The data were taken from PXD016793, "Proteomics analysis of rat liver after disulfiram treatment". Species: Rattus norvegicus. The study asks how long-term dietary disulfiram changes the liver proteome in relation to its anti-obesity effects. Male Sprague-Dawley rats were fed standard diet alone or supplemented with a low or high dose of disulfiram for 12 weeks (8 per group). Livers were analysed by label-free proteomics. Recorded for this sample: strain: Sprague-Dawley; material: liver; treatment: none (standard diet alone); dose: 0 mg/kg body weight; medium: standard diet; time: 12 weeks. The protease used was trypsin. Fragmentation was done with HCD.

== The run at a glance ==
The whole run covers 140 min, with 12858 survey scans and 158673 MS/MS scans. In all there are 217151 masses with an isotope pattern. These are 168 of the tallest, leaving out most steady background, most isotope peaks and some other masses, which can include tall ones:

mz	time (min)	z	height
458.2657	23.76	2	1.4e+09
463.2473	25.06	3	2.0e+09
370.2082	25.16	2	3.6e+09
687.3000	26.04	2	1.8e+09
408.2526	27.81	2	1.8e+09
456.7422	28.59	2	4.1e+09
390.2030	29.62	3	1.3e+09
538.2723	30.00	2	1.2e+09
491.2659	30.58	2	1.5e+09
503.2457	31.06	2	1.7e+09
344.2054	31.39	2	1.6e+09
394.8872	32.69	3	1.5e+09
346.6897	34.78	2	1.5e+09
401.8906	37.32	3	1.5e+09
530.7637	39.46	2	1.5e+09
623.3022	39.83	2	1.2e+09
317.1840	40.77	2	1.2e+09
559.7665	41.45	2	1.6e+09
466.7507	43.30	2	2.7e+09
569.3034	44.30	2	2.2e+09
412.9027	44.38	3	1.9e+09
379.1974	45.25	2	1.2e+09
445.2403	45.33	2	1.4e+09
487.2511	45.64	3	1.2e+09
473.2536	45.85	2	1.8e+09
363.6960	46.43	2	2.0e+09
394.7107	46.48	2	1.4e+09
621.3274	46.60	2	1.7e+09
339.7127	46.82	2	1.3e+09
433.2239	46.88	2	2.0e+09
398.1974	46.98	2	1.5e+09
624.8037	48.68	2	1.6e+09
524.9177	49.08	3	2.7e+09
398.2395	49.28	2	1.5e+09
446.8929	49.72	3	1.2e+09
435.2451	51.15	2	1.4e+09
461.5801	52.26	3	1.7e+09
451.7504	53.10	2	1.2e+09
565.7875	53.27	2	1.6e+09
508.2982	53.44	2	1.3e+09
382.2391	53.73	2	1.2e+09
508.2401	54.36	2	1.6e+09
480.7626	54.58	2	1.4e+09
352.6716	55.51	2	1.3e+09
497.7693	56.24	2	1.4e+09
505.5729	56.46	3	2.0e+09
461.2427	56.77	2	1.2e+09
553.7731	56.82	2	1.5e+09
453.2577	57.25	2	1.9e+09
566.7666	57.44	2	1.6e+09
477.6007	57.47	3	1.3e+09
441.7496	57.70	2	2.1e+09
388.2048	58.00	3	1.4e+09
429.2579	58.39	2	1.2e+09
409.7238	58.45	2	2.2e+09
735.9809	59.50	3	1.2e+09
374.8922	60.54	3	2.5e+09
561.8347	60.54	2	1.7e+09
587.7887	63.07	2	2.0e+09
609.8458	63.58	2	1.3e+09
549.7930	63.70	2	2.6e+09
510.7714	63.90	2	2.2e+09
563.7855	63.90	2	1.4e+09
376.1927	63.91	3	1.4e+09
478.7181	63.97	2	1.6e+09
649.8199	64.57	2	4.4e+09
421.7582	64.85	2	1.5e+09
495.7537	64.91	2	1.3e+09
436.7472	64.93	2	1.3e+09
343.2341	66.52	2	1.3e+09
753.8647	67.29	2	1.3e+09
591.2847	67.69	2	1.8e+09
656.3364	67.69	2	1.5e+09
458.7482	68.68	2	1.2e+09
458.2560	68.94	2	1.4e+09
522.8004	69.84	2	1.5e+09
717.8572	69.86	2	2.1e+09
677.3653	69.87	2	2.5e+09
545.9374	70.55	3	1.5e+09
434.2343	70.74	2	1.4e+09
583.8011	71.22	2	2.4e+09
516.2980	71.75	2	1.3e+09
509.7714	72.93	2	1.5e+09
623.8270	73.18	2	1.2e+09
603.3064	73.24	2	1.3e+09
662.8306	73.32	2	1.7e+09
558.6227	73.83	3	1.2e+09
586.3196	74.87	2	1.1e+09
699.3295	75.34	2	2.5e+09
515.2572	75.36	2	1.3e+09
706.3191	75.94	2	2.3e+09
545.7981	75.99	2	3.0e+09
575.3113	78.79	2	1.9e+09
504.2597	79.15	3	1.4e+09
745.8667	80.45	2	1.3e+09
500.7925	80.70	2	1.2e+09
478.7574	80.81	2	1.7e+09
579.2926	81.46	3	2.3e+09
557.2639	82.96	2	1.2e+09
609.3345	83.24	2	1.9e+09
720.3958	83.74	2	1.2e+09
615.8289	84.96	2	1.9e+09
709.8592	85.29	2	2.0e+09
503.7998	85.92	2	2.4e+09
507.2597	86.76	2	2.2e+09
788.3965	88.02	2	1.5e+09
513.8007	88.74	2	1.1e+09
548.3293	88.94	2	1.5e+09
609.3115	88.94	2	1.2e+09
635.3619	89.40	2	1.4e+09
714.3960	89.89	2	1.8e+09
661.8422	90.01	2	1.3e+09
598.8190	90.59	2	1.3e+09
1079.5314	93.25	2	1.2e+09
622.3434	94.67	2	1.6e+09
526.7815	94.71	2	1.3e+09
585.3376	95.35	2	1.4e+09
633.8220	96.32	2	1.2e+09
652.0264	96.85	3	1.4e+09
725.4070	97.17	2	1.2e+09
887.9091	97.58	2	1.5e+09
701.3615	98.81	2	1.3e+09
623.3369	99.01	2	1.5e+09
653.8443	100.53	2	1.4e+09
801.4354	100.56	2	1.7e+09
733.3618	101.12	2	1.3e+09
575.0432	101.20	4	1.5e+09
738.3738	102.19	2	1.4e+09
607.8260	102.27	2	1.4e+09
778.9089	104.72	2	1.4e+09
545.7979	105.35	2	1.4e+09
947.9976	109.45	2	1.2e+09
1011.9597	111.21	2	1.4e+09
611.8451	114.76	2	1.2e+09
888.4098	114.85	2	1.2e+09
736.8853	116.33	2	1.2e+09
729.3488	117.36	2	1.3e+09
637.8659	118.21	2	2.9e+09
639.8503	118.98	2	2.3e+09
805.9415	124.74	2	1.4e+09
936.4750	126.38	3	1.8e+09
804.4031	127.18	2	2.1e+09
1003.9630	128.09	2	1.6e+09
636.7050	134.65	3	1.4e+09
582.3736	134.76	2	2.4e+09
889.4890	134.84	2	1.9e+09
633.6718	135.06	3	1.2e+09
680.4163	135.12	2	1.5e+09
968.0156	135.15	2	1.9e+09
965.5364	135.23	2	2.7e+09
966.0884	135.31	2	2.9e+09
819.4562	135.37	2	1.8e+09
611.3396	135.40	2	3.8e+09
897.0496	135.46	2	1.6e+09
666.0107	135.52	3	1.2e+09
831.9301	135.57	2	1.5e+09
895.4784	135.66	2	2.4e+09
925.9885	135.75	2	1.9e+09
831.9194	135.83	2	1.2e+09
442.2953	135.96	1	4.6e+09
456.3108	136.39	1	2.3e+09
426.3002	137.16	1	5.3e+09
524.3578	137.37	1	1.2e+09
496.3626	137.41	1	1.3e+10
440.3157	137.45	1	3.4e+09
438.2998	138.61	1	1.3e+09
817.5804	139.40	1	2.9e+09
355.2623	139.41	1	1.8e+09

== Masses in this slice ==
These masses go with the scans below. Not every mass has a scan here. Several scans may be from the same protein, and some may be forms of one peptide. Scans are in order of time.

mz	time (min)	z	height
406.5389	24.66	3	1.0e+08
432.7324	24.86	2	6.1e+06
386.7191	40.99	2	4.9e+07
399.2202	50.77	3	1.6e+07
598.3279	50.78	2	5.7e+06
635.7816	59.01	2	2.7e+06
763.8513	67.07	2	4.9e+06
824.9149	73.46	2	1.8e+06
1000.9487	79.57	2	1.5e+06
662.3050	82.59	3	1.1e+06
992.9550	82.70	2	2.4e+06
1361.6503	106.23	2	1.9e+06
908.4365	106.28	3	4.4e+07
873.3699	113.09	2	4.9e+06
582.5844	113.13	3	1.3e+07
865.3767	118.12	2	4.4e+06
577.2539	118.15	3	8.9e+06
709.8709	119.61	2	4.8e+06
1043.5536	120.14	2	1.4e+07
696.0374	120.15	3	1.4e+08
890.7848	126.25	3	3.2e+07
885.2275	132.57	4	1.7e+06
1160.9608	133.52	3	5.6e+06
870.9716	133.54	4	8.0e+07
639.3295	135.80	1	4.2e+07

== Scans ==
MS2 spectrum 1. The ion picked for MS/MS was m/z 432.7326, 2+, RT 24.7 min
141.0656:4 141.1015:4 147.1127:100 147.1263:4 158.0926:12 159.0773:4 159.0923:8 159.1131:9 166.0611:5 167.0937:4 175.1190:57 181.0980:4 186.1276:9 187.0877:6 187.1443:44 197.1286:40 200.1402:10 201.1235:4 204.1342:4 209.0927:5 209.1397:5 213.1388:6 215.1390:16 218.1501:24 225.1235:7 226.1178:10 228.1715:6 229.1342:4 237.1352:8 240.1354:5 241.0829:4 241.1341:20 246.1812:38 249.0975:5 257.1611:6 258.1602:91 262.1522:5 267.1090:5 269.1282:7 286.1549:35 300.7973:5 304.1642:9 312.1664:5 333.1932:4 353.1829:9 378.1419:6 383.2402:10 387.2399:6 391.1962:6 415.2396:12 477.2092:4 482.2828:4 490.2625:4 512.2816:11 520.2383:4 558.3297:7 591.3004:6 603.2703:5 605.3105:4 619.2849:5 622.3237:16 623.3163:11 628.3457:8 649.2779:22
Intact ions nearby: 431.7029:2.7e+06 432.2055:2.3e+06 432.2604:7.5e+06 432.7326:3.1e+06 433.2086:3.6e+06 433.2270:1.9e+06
Ions assigned:
y1: 147.1127
y2: 246.1812
y3: 383.2402
y4: 512.2816
b2: 225.1235
b3: 353.1829
b5: 619.2849
y2-H2O: 228.1715
y5-NH3: 623.3163
a2: 197.1286
Candidates:
1. [-18.0106]-ELQEHVK, 40%
2. [-18.0106]-EIQEHVK, 10%
These differ only by I and L, which have the same mass.

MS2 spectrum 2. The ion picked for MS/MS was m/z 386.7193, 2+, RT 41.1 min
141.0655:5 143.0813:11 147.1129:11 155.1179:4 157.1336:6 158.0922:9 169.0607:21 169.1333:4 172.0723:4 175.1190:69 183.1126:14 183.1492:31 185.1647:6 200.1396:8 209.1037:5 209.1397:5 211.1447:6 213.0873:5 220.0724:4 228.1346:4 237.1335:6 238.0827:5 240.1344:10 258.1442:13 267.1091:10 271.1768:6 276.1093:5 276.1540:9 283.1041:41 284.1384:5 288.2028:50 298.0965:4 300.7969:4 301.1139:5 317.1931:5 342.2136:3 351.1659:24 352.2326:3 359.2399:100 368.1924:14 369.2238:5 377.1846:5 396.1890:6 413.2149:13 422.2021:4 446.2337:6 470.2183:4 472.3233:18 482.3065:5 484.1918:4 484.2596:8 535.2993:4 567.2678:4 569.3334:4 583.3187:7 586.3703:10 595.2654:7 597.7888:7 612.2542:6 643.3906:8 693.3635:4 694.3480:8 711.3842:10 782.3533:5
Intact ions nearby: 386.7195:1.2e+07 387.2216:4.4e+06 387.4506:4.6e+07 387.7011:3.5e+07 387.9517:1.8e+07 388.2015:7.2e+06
Ions assigned:
y1: 175.1190
y2: 288.2028
y3: 359.2399
y4: 472.3233
y5: 586.3703
y6: 643.3906
b3: 301.1139
y1-NH3: 158.0922
y2-NH3: 271.1768
y3-NH3: 342.2136
b2-H2O: 169.0607
b3-H2O: 283.1041
b4-H2O: 396.1890
GN internal: 172.0723
NI-CO internal: 200.1396
NI internal: 228.1346
Candidates:
1. EGNIAIR, 99%

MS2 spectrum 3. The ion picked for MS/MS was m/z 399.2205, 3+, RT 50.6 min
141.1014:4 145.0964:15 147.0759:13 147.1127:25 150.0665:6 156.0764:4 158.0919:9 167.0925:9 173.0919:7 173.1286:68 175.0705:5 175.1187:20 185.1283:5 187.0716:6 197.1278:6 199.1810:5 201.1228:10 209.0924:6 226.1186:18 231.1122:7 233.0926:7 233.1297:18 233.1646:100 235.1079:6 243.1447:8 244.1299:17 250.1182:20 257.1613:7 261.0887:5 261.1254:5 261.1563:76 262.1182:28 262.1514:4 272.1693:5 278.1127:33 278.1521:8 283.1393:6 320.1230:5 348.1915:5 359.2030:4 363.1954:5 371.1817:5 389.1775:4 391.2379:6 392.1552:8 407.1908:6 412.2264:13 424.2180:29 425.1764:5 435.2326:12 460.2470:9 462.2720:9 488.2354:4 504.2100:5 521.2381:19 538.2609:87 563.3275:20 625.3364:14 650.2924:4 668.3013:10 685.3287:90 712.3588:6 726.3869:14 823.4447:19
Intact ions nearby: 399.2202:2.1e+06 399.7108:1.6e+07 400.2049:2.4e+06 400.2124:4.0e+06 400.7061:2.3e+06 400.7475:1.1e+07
Ions assigned:
y1: 175.1187
y2: 272.1693
y3: 435.2326
y4: 563.3275
y5: 726.3869
y6: 823.4447
y6^2: 412.2264
b2: 201.1228
y1-NH3: 158.0919
a2: 173.1286
Candidates:
1. TVTAPYKYPR, 99%

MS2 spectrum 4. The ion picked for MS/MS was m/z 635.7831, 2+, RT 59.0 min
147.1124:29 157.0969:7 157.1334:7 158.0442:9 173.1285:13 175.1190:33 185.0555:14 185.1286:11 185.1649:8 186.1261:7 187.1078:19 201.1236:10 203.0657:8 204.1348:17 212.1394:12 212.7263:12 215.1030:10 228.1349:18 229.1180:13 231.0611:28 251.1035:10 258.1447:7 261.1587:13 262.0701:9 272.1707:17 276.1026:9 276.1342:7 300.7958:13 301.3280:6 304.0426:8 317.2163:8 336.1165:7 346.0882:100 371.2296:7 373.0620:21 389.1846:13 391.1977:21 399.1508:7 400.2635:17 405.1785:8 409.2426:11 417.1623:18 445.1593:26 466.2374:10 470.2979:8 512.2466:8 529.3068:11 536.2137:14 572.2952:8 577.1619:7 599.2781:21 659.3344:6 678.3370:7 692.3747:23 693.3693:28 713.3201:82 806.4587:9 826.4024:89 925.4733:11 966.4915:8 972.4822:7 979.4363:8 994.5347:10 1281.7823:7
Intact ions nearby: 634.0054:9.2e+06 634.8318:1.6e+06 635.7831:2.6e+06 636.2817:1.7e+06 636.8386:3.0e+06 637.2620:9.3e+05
Ions assigned:
y1: 175.1190
y4: 512.2466
y5: 599.2781
y6: 713.3201
y7: 826.4024
y8: 925.4733
b2: 231.0611
b3: 346.0882
b4: 445.1593
a2: 203.0657
a4: 417.1623
Candidates:
1. N[+0.9840]DDVINSSSYR, 98%

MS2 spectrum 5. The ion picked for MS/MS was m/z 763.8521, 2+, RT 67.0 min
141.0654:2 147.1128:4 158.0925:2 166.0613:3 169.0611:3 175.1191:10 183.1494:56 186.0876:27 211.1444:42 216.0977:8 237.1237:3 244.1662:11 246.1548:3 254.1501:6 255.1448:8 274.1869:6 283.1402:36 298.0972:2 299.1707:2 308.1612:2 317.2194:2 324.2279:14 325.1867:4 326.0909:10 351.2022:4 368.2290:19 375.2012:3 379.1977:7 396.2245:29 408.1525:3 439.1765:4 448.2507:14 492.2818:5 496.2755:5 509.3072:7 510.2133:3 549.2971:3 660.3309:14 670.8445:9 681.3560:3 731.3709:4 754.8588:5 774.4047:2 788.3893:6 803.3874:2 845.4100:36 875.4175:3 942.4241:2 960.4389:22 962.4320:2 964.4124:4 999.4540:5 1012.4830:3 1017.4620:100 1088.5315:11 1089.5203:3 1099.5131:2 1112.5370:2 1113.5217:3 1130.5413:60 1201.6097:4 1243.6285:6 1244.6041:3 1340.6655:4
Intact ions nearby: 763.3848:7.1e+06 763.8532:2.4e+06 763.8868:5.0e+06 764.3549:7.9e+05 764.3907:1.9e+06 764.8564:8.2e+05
Ions assigned:
y1: 175.1191
y2: 274.1869
y7: 774.4047
y11: 1088.5315
y12: 1201.6097
b1: 166.0613
b2: 326.0909
b3: 439.1765
b4: 510.2133
y1-NH3: 158.0925
y7-NH3^2: 379.1977
a2: 298.0972
parent-H2O^2: 754.8588
Candidates:
1. [+27.9949]-HC[+57.0215]LAGGEALNSDVR, 30%

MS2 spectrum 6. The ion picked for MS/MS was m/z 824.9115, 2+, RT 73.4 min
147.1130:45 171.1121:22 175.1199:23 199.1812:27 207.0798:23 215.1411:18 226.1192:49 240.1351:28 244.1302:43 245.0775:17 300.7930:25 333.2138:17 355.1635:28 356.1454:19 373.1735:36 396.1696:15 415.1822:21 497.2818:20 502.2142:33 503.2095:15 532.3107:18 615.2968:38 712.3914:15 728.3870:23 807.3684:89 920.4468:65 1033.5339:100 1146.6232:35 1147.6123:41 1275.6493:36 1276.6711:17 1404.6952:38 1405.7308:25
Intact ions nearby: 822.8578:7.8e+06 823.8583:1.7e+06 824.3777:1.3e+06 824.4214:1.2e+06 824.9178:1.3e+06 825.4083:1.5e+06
Ions assigned:
y1: 147.1130
y3: 333.2138
y5: 532.3107
y7: 807.3684
y8: 920.4468
y9: 1033.5339
y10: 1146.6232
y11: 1275.6493
y12: 1404.6952
b2: 244.1302
b3: 373.1735
b4: 502.2142
b5: 615.2968
b6: 728.3870
b2-H2O: 226.1192
b3-H2O: 355.1635
b3-NH3: 356.1454
Candidates:
1. DKEEILIC[+57.0215]DQASVK as its M+1 isotope, 90%

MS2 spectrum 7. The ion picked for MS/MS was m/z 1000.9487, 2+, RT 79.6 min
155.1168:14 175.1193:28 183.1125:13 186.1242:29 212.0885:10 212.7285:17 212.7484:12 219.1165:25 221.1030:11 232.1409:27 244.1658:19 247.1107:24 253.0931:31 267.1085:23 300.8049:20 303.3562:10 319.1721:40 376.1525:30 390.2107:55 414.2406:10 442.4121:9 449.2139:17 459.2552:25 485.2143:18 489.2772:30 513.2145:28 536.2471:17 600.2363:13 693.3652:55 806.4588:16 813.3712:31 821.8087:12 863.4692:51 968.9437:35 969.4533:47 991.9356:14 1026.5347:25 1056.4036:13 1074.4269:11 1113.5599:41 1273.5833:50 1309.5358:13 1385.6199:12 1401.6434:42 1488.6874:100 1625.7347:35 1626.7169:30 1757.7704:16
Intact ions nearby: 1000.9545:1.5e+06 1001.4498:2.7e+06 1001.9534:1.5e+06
Ions assigned:
y1: 175.1193
y2: 232.1409
y3: 319.1721
y4: 390.2107
y5: 489.2772
y7: 693.3652
y8: 806.4588
y9: 863.4692
y10: 1026.5347
y11: 1113.5599
y12: 1273.5833
y13: 1401.6434
y14: 1488.6874
y15: 1625.7347
y15^2: 813.3712
b2: 247.1107
b3: 376.1525
b4: 513.2145
b5: 600.2363
b2-CH4SO: 183.1125
b4-CH4SO: 449.2139
b5-CH4SO: 536.2471
b9-CH4SO: 1074.4269
a2: 219.1165
a4: 485.2143
parent-CH4SO^2: 968.9437
parent-H2O^2: 991.9356
EH internal: 267.1085
parent-CH4SO^2 iso1: 969.4533
Candidates:
1. M[+15.9949]VEHSQC[+57.0215]SYGLGFVASGR, 99%

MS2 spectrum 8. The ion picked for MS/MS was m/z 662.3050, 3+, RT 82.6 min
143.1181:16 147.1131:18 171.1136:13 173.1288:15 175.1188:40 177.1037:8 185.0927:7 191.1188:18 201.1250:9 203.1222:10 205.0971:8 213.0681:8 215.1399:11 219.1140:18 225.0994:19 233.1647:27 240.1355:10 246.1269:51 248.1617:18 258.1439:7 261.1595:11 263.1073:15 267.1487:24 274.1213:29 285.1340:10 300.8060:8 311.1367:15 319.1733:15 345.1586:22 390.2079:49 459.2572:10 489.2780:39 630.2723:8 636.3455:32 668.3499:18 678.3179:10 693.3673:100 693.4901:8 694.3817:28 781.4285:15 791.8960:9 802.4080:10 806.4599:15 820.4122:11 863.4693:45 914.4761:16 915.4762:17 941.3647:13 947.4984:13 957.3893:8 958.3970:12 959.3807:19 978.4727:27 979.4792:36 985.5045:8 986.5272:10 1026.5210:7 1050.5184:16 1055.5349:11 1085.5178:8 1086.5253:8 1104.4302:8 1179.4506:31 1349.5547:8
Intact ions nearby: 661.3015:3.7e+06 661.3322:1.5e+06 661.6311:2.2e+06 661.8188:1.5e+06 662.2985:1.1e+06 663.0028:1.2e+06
Relative to scan 7, this peptide measures about 15.99 Da lighter. Recurring here: scan 7's y1, y3, y4, y5, y7, y8, y9 and y10.
Ions assigned:
y1: 175.1188
y3: 319.1733
y4: 390.2079
y5: 489.2780
y6: 636.3455
y7: 693.3673
y8: 806.4599
y9: 863.4693
y10: 1026.5210
b8: 959.3807
b10: 1179.4506
b12: 1349.5547
b8-H2O: 941.3647
b9-H2O: 1104.4302
a2: 203.1222
VAS-H2O internal: 240.1355
VAS internal: 258.1439
Candidates:
1. MVEHSQC[+57.0215]SYGLGFVASGR, 99%

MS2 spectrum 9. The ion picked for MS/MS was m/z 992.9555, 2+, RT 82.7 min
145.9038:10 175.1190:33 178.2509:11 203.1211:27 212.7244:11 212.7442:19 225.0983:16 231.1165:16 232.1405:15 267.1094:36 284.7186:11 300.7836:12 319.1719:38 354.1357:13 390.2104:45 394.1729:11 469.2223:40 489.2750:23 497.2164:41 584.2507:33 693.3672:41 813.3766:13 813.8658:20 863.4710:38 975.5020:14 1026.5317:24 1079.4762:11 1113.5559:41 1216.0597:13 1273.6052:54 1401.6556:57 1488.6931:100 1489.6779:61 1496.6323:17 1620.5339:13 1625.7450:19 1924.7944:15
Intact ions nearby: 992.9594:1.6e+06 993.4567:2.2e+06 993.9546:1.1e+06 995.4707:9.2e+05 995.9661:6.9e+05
Same neutral mass as scan 8, at another charge and at about the same time. Shared peaks include scan 8's y1, y3, y4, y5, y7, y9 and y10.
Ions assigned:
y1: 175.1190
y2: 232.1405
y3: 319.1719
y4: 390.2104
y5: 489.2750
y7: 693.3672
y9: 863.4710
y10: 1026.5317
y11: 1113.5559
y12: 1273.6052
y13: 1401.6556
y14: 1488.6931
y15: 1625.7450
y15^2: 813.3766
b2: 231.1165
b4: 497.2164
b5: 584.2507
b13: 1496.6323
a2: 203.1211
a4: 469.2223
HS internal: 225.0983
EH internal: 267.1094
Candidates:
1. MVEHSQC[+57.0215]SYGLGFVASGR, 99%

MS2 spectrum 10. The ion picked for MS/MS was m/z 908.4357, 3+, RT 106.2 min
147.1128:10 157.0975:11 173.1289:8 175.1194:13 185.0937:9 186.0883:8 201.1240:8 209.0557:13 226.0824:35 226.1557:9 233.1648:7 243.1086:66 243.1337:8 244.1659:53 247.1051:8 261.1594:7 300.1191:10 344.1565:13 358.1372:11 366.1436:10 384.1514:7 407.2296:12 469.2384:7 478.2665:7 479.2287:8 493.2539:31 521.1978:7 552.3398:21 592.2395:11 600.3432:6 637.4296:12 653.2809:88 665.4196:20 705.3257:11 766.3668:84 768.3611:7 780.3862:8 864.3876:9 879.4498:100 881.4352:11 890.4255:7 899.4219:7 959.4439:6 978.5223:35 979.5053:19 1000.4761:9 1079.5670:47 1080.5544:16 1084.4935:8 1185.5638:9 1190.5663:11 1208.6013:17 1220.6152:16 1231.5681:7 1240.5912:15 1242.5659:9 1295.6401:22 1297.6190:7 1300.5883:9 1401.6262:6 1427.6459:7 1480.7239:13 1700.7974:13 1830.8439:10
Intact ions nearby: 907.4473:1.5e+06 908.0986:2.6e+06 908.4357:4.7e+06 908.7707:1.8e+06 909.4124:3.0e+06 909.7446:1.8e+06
Ions assigned:
y1: 175.1194
y4: 493.2539
y5: 653.2809
y6: 766.3668
y7: 879.4498
y8: 978.5223
y9: 1079.5670
y10: 1208.6013
y11: 1295.6401
y13: 1480.7239
y15: 1700.7974
y22^2: 1240.5912
b2: 243.1086
b3: 344.1565
b11: 1242.5659
b13: 1427.6459
b2-NH3: 226.0824
b4-NH3: 384.1514
b13-H2O^2: 705.3257
b16-NH3^2: 864.3876
TV-CO internal: 173.1289
GQ internal: 186.0883
TV internal: 201.1240
LE internal: 243.1337
Candidates:
1. NQTGLEIHEGYGQSETVLIC[+57.0215]GNFR as its M+1 isotope, 99%

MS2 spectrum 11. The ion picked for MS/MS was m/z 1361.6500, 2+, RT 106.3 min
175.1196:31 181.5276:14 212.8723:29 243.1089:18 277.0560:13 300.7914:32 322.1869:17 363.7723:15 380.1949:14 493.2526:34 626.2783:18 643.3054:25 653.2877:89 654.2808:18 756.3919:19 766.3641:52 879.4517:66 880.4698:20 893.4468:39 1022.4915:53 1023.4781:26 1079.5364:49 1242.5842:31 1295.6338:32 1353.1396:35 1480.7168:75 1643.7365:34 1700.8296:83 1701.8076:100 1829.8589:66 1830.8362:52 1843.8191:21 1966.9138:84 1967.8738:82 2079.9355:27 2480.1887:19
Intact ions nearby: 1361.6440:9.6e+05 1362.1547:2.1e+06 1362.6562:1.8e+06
Ions assigned:
y1: 175.1196
y2: 322.1869
y4: 493.2526
y5: 653.2877
y6: 766.3641
y7: 879.4517
y11: 1295.6338
y13: 1480.7168
y15: 1700.8296
y16: 1829.8589
y17: 1966.9138
y22: 2480.1887
b2: 243.1089
b6: 643.3054
b7: 756.3919
b8: 893.4468
b9: 1022.4915
b11: 1242.5842
b15: 1643.7365
b17: 1843.8191
b6-NH3: 626.2783
parent-NH3^2: 1353.1396
EIH internal: 380.1949
Candidates:
1. NQTGLEIHEGYGQSETVLIC[+57.0215]GNFR, 99%

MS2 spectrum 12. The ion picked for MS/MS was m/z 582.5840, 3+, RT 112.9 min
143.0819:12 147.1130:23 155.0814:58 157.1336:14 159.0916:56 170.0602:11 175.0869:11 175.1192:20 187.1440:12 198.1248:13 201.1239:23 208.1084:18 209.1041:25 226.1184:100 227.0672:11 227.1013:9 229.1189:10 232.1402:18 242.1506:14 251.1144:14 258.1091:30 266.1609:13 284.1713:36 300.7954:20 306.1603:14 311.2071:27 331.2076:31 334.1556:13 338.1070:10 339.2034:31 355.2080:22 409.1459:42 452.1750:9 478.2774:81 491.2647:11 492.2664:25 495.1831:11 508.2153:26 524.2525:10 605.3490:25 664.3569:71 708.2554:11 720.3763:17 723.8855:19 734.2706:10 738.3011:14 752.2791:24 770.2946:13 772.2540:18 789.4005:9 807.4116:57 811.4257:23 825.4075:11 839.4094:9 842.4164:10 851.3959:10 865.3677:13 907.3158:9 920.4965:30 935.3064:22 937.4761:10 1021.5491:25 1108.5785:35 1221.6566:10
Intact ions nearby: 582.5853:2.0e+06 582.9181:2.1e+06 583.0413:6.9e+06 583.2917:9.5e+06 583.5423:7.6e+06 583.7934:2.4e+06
Ions assigned:
y1: 175.1192
y2: 232.1402
y3: 331.2076
y4: 478.2774
y5: 664.3569
y6: 811.4257
b2: 209.1041
b7: 772.2540
b7-CH4SO: 708.2554
imm(W): 159.0916
Candidates:
1. AHM[+15.9949]DEDGYFWFVGR, 99%

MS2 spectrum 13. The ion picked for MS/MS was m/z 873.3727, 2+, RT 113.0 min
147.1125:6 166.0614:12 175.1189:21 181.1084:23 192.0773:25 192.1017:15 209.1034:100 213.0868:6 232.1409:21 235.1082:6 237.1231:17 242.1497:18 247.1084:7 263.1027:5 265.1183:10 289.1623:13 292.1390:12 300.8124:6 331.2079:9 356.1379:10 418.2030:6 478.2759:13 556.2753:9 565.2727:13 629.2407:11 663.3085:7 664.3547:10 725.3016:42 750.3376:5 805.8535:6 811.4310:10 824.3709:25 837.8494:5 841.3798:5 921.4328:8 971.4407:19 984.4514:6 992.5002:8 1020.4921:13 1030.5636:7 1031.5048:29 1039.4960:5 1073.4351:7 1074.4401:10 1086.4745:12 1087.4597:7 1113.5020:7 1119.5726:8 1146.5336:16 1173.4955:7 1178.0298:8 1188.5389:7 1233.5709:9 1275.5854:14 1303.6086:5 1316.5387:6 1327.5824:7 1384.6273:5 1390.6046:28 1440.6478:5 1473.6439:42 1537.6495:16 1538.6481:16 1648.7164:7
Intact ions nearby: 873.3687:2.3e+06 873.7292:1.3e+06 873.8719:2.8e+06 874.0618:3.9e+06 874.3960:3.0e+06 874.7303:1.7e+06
The same neutral mass as scan 12, at another charge and at about the same time. Recurring here: that scan's b2, y1, y2, y3, y4, y5 and y6.
Ions assigned:
y1: 175.1189
y2: 232.1409
y3: 331.2079
y4: 478.2759
y5: 664.3547
y6: 811.4310
y8: 1031.5048
y9: 1146.5336
y10: 1275.5854
y11: 1390.6046
y12: 1537.6495
y13^2: 837.8494
b2: 209.1034
b3: 356.1379
y12-CH4SO: 1473.6439
y13-CH4SO^2: 805.8535
b3-CH4SO: 292.1390
a2: 181.1084
y12 iso1: 1538.6481
Candidates:
1. AHM[+15.9949]DEDGYFWFVGR, 99%
Likely interfering peptide: YTEEELRVPADETDFVC[+57.0215]FEGGR (3+), giving b2 265.1183, y3 289.1623, y4 418.2030, y5 565.2727, y6 725.3016, y7 824.3709, b7 921.4328, y8 971.4407, b8 1020.4921, b11 1303.6086

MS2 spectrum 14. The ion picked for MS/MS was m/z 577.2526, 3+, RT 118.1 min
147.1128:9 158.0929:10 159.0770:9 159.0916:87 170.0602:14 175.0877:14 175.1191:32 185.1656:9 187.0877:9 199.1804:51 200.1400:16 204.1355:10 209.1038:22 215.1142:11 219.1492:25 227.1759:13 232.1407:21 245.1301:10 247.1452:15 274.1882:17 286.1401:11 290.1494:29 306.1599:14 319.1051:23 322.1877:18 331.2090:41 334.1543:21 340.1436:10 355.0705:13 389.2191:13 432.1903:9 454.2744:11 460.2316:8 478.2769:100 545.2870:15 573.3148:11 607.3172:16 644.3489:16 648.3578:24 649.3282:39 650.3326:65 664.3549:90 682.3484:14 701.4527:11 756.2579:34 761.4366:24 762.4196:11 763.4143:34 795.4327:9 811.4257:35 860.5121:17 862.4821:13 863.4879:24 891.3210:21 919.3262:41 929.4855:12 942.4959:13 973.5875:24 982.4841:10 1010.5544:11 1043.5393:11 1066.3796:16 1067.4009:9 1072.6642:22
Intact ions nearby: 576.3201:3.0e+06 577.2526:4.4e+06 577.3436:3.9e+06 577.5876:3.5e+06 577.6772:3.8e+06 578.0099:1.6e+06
Relative to scan 12, the neutral mass is about 15.99 Da lighter. The peaks in common include that scan's b2, y1, y2, y3, y4, y5 and y6. Moved by the same mass: scan 12's b7 to 756.2579.
Ions assigned:
y1: 175.1191
y2: 232.1407
y3: 331.2090
y4: 478.2769
y5: 664.3549
y6: 811.4257
b2: 209.1038
b3: 340.1436
b7: 756.2579
b8: 919.3262
y1-NH3: 158.0929
y2-NH3: 215.1142
imm(W): 159.0916
Candidates:
1. AHMDEDGYFWFVGR, 99%
Likely interfering peptide: LLGNM[+15.9949]IVIVLGHHLGK (3+), giving y1 147.1128, y2 204.1355, b2 227.1759, y4 454.2744, y6 648.3578, y7 761.4366, y8 860.5121, y10 1072.6642

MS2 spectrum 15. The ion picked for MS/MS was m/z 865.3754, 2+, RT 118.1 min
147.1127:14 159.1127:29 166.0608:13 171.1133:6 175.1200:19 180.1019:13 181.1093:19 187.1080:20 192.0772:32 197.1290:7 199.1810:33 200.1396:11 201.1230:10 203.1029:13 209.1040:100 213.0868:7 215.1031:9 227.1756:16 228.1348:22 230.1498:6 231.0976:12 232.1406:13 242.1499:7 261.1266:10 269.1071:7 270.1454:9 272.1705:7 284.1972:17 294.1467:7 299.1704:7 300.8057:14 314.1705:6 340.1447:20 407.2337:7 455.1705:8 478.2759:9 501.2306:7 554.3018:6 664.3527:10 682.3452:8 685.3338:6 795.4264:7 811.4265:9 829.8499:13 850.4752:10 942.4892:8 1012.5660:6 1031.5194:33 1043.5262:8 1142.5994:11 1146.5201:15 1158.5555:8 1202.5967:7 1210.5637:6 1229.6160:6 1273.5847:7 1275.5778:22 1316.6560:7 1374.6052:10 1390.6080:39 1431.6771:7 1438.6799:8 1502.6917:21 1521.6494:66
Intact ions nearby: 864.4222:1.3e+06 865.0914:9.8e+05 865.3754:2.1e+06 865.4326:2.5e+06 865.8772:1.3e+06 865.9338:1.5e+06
The same neutral mass as scan 14, at another charge and at about the same time. Recurring here: that scan's b2, b3, y1, y2, y4, y5 and y6.
Ions assigned:
y1: 175.1200
y2: 232.1406
y4: 478.2759
y5: 664.3527
y6: 811.4265
y8: 1031.5194
y10: 1275.5778
y11: 1390.6080
y12: 1521.6494
y13^2: 829.8499
b2: 209.1040
b3: 340.1447
b4: 455.1705
a2: 181.1093
HM internal: 269.1071
Candidates:
1. AHMDEDGYFWFVGR, 99%

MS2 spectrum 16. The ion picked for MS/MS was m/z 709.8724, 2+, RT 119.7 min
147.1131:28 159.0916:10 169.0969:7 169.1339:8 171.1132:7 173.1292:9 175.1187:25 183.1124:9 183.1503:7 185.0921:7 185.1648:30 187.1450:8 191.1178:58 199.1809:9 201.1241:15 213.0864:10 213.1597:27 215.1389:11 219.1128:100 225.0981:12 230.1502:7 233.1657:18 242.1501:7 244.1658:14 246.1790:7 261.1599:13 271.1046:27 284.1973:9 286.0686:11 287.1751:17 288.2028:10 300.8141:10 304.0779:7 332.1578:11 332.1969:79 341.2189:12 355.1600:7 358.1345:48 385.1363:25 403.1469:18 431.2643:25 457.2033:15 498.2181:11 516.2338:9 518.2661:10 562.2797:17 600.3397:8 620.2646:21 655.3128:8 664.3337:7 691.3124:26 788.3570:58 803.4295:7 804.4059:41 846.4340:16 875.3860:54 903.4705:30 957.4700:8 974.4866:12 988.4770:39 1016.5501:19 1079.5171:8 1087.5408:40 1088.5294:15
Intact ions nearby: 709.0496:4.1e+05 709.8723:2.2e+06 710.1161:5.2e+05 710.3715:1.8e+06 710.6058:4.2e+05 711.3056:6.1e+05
Ions assigned:
y2: 271.1046
y3: 358.1345
y4: 457.2033
y5: 620.2646
y6: 691.3124
y7: 788.3570
y8: 875.3860
y9: 988.4770
y10: 1087.5408
b2: 219.1128
b3: 332.1969
b4: 431.2643
a2: 191.1178
PA internal: 169.0969
LS-CO internal: 173.1292
LS-H2O internal: 183.1124
SP internal: 185.0921
IV-CO internal: 185.1648
LS internal: 201.1241
IV internal: 213.1597
SH internal: 225.0981
FI-CO internal: 233.1657
FI internal: 261.1599
PAY internal: 332.1578
Candidates:
1. AFIVLSPAYVSHD, 99%

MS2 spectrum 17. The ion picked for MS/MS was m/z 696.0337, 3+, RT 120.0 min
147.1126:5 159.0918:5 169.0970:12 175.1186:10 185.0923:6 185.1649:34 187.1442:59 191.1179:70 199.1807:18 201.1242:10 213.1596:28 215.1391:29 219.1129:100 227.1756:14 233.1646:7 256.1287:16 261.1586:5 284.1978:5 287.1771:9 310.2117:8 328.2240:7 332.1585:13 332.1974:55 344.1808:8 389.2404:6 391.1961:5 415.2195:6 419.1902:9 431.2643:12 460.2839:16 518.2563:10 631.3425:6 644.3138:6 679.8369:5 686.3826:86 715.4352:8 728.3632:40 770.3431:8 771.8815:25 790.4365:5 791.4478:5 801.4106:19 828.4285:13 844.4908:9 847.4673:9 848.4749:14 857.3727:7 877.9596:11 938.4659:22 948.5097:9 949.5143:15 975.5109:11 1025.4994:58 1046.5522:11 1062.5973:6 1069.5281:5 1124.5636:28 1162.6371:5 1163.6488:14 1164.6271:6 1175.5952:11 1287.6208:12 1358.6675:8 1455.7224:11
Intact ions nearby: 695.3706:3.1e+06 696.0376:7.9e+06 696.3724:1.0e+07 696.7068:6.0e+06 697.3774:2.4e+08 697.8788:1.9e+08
Relative to scan 16, the neutral mass is about 667.35 Da heavier. The peaks in common include that scan's b2, b3 and b4. Moved by the same mass: that scan's y2 to 938.4659 (y8 here), y3 to 1025.4994 (y9 here), y4 to 1124.5636 (y10 here), y5 to 1287.6208 (y11 here), y6 to 1358.6675 (y12 here).
Ions assigned:
y1: 175.1186
y4: 460.2839
y6: 686.3826
y7: 801.4106
y8: 938.4659
y9: 1025.4994
y10: 1124.5636
y11: 1287.6208
y11^2: 644.3138
y12: 1358.6675
y12^2: 679.8369
y13: 1455.7224
y13^2: 728.3632
y14^2: 771.8815
y15^2: 828.4285
y16^2: 877.9596
b2: 219.1129
b3: 332.1974
b4: 431.2643
a2: 191.1179
PA internal: 169.0970
SP internal: 185.0923
IV-CO internal: 185.1649
LS internal: 201.1242
IV internal: 213.1596
FI-CO internal: 233.1646
SPA internal: 256.1287
FI internal: 261.1586
PAY internal: 332.1585
SPAY internal: 419.1902
PAYVS internal: 518.2563
Candidates:
1. AFIVLSPAYVSHDPEALTR, 90%
Likely interfering peptide: TLEAMEAALALEK (2+), giving y1 147.1126, b2 215.1391, b3 344.1808, y3 389.2404, b4 415.2195, y7 715.4352, y9 975.5109, y10 1046.5522, y11 1175.5952

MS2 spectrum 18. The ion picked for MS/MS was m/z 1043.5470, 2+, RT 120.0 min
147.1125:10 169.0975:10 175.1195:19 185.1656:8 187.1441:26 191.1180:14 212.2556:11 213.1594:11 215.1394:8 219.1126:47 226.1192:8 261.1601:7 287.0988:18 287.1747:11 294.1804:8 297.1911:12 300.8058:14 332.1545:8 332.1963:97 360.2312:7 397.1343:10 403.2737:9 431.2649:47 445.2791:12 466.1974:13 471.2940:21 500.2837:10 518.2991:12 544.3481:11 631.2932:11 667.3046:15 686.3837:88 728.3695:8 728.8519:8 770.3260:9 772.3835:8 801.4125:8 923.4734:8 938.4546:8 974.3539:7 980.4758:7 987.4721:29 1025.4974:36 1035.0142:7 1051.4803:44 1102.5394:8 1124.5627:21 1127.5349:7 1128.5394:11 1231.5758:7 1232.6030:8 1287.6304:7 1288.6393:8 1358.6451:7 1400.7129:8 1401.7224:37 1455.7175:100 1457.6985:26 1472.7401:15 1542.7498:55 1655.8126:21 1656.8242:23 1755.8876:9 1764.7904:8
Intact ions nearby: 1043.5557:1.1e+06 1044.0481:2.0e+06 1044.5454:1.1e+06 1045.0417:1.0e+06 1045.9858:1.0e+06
The same neutral mass as scan 17, in a different charge state and at about the same time. Recurring here: that scan's y7, y8, y9, y10, y11, y12, y13 and y13^2.
Ions assigned:
y1: 175.1195
y6: 686.3837
y7: 801.4125
y8: 938.4546
y9: 1025.4974
y10: 1124.5627
y11: 1287.6304
y12: 1358.6451
y13: 1455.7175
y13^2: 728.3695
y14: 1542.7498
y15: 1655.8126
b2: 219.1126
b3: 332.1963
b4: 431.2649
b5: 544.3481
b13: 1400.7129
a2: 191.1180
PA internal: 169.0975
IV-CO internal: 185.1656
LT-CO internal: 187.1441
IV internal: 213.1594
LT internal: 215.1394
FI internal: 261.1601
y11 iso1: 1288.6393
y15 iso1: 1656.8242
Candidates:
1. AFIVLSPAYVSHDPEALTR, 90%

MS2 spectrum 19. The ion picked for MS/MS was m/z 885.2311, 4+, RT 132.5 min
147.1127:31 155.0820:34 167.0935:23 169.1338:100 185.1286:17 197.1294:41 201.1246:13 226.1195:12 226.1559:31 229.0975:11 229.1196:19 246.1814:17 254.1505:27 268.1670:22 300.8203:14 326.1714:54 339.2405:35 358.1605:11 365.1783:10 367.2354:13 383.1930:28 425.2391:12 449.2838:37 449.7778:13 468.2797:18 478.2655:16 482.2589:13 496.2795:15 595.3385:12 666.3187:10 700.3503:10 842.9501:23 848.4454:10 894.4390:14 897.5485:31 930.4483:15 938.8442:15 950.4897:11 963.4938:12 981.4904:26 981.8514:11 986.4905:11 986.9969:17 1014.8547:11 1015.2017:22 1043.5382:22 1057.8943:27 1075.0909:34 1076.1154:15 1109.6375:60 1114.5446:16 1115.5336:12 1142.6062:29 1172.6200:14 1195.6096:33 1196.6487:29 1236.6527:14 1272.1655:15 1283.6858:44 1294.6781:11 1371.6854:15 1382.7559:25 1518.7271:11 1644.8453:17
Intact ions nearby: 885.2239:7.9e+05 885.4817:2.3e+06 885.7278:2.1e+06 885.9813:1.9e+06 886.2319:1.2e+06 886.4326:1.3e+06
Ions assigned:
y1: 147.1127
y2: 246.1814
y8: 897.5485
y8^2: 449.2838
y10: 1109.6375
y11: 1196.6487
y12: 1283.6858
y13: 1382.7559
y21^2: 1075.0909
y23^2: 1236.6527
y24^2: 1272.1655
y24^3: 848.4454
y27^3: 938.8442
y28^3: 981.8514
y30^3: 1057.8943
b3: 268.1670
b4: 367.2354
b5: 496.2795
b6: 595.3385
b12: 1195.6096
b5-H2O: 478.2655
b13-H2O: 1371.6854
a4: 339.2405
a5: 468.2797
GPV internal: 254.1505
PVE internal: 326.1714
EVE internal: 358.1605
GPVE internal: 383.1930
PVEV internal: 425.2391
Candidates:
1. IGPVEVESALAEH[+57.0215]PAVLESAVVSSPDPIRGEVVK, 35%

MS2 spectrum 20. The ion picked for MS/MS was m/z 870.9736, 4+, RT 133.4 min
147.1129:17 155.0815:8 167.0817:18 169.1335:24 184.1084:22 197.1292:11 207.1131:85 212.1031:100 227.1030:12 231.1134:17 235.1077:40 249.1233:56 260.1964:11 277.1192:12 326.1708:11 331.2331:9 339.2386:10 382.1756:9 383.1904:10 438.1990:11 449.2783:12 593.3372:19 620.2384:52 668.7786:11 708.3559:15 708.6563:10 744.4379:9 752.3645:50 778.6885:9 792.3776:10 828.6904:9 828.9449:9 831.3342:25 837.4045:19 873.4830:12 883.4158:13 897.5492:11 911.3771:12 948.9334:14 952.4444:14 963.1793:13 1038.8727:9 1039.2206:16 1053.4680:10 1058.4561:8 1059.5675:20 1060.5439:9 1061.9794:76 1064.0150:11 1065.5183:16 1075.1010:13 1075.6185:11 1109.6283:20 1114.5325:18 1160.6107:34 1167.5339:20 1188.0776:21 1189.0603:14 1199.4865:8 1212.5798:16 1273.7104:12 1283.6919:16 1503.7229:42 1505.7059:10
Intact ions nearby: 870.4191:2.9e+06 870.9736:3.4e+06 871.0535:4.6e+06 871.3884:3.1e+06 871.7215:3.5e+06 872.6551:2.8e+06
Ions assigned:
y1: 147.1129
y8: 897.5492
y8^2: 449.2783
y10: 1109.6283
y12: 1283.6919
y21^2: 1075.1010
y30^3: 1038.8727
Candidates:
1. IGPVEVESALAEHPAVLESAVVSSPDPIRGEVVK, 60%
Likely interfering peptide: SFFTDDDKQDHLTWEWNLAIK (3+), giving b2 235.1077, y2 260.1964, y3 331.2331, b3 382.1756, y6 744.4379, y7 873.4830, y9 1160.6107, b10 1199.4865

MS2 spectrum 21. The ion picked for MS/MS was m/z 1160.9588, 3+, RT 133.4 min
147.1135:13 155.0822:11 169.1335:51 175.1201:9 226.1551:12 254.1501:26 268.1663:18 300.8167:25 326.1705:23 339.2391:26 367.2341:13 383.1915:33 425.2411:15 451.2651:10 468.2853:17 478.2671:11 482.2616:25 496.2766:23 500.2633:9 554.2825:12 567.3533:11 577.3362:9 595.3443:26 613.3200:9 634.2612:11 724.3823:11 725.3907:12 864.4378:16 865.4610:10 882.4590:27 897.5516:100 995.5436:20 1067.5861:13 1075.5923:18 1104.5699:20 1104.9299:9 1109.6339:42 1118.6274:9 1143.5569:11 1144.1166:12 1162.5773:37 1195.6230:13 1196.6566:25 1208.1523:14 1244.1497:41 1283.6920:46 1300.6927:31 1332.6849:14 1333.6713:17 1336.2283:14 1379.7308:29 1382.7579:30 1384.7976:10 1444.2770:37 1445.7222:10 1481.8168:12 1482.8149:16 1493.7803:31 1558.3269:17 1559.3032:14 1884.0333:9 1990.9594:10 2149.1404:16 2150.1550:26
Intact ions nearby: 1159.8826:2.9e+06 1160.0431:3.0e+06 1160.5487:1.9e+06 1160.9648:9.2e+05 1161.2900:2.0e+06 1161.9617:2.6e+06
Ions assigned:
y1: 147.1135
y8: 897.5516
y10: 1109.6339
y11: 1196.6566
y12: 1283.6920
y13: 1382.7579
y14: 1481.8168
y23^2: 1208.1523
b3: 268.1663
b4: 367.2341
b5: 496.2766
b6: 595.3443
b7: 724.3823
b9: 882.4590
b10: 995.5436
b12: 1195.6230
b13: 1332.6849
b5-H2O: 478.2671
b6-H2O: 577.3362
b9-H2O: 864.4378
a4: 339.2391
a5: 468.2853
a6: 567.3533
GPV internal: 254.1501
PVE internal: 326.1705
GPVE internal: 383.1915
PVEV internal: 425.2411
PVEVE internal: 554.2825
y14 iso1: 1482.8149
Candidates:
1. IGPVEVESALAEHPAVLESAVVSSPDPIRGEVVK, 99%

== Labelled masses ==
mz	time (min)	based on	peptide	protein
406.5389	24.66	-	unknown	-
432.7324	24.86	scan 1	[-18.0106]-ELQEHVK (only a guess)	Acsm5 (or a close relative), if the peptide is right
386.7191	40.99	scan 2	EGNIAIR	Acsm5
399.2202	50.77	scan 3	TVTAPYKYPR	Acsm5
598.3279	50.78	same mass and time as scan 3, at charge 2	TVTAPYKYPR	Acsm5
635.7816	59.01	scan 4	N[+0.9840]DDVINSSSYR	Acsm5
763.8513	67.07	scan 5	[+27.9949]-HC[+57.0215]LAGGEALNSDVR (only a guess)	Acsm5, if the peptide is right
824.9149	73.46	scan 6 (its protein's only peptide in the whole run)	DKEEILIC[+57.0215]DQASVK as its M+1 isotope	Ubqln4 (rests on one peptide)
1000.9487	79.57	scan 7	M[+15.9949]VEHSQC[+57.0215]SYGLGFVASGR	Acsm5
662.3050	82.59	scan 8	MVEHSQC[+57.0215]SYGLGFVASGR	Acsm5
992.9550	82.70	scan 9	MVEHSQC[+57.0215]SYGLGFVASGR	Acsm5
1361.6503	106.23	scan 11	NQTGLEIHEGYGQSETVLIC[+57.0215]GNFR	Acsm5
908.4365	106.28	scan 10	NQTGLEIHEGYGQSETVLIC[+57.0215]GNFR as its M+1 isotope	Acsm5
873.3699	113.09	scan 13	AHM[+15.9949]DEDGYFWFVGR	Acsm5
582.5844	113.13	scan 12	AHM[+15.9949]DEDGYFWFVGR	Acsm5
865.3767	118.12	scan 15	AHMDEDGYFWFVGR	Acsm5
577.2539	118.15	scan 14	AHMDEDGYFWFVGR	Acsm5
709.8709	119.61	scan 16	AFIVLSPAYVSHD	Acsm5
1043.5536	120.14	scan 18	AFIVLSPAYVSHDPEALTR	Acsm5
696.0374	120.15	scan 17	AFIVLSPAYVSHDPEALTR	Acsm5
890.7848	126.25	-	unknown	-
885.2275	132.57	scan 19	IGPVEVESALAEH[+57.0215]PAVLESAVVSSPDPIRGEVVK (only a guess)	Acsm5, if the peptide is right
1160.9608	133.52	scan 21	IGPVEVESALAEHPAVLESAVVSSPDPIRGEVVK	Acsm5
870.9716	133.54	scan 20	IGPVEVESALAEHPAVLESAVVSSPDPIRGEVVK (uncertain)	Acsm5, if the peptide is right
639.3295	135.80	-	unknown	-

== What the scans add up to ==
- Scans 2, 3, 4, 7, 8, 9, 10, 11, 12, 13, 14, 15, 16, 17, 18 and 21: 9 peptides of Acyl-coenzyme A synthetase ACSM5, mitochondrial (Acsm5, Q6AYT9). These scans cover residues 238-255, 359-382, 415-421, 456-533 and 541-550 of its 578 residues. Scans 1, 5, 19 and 20 may belong here too.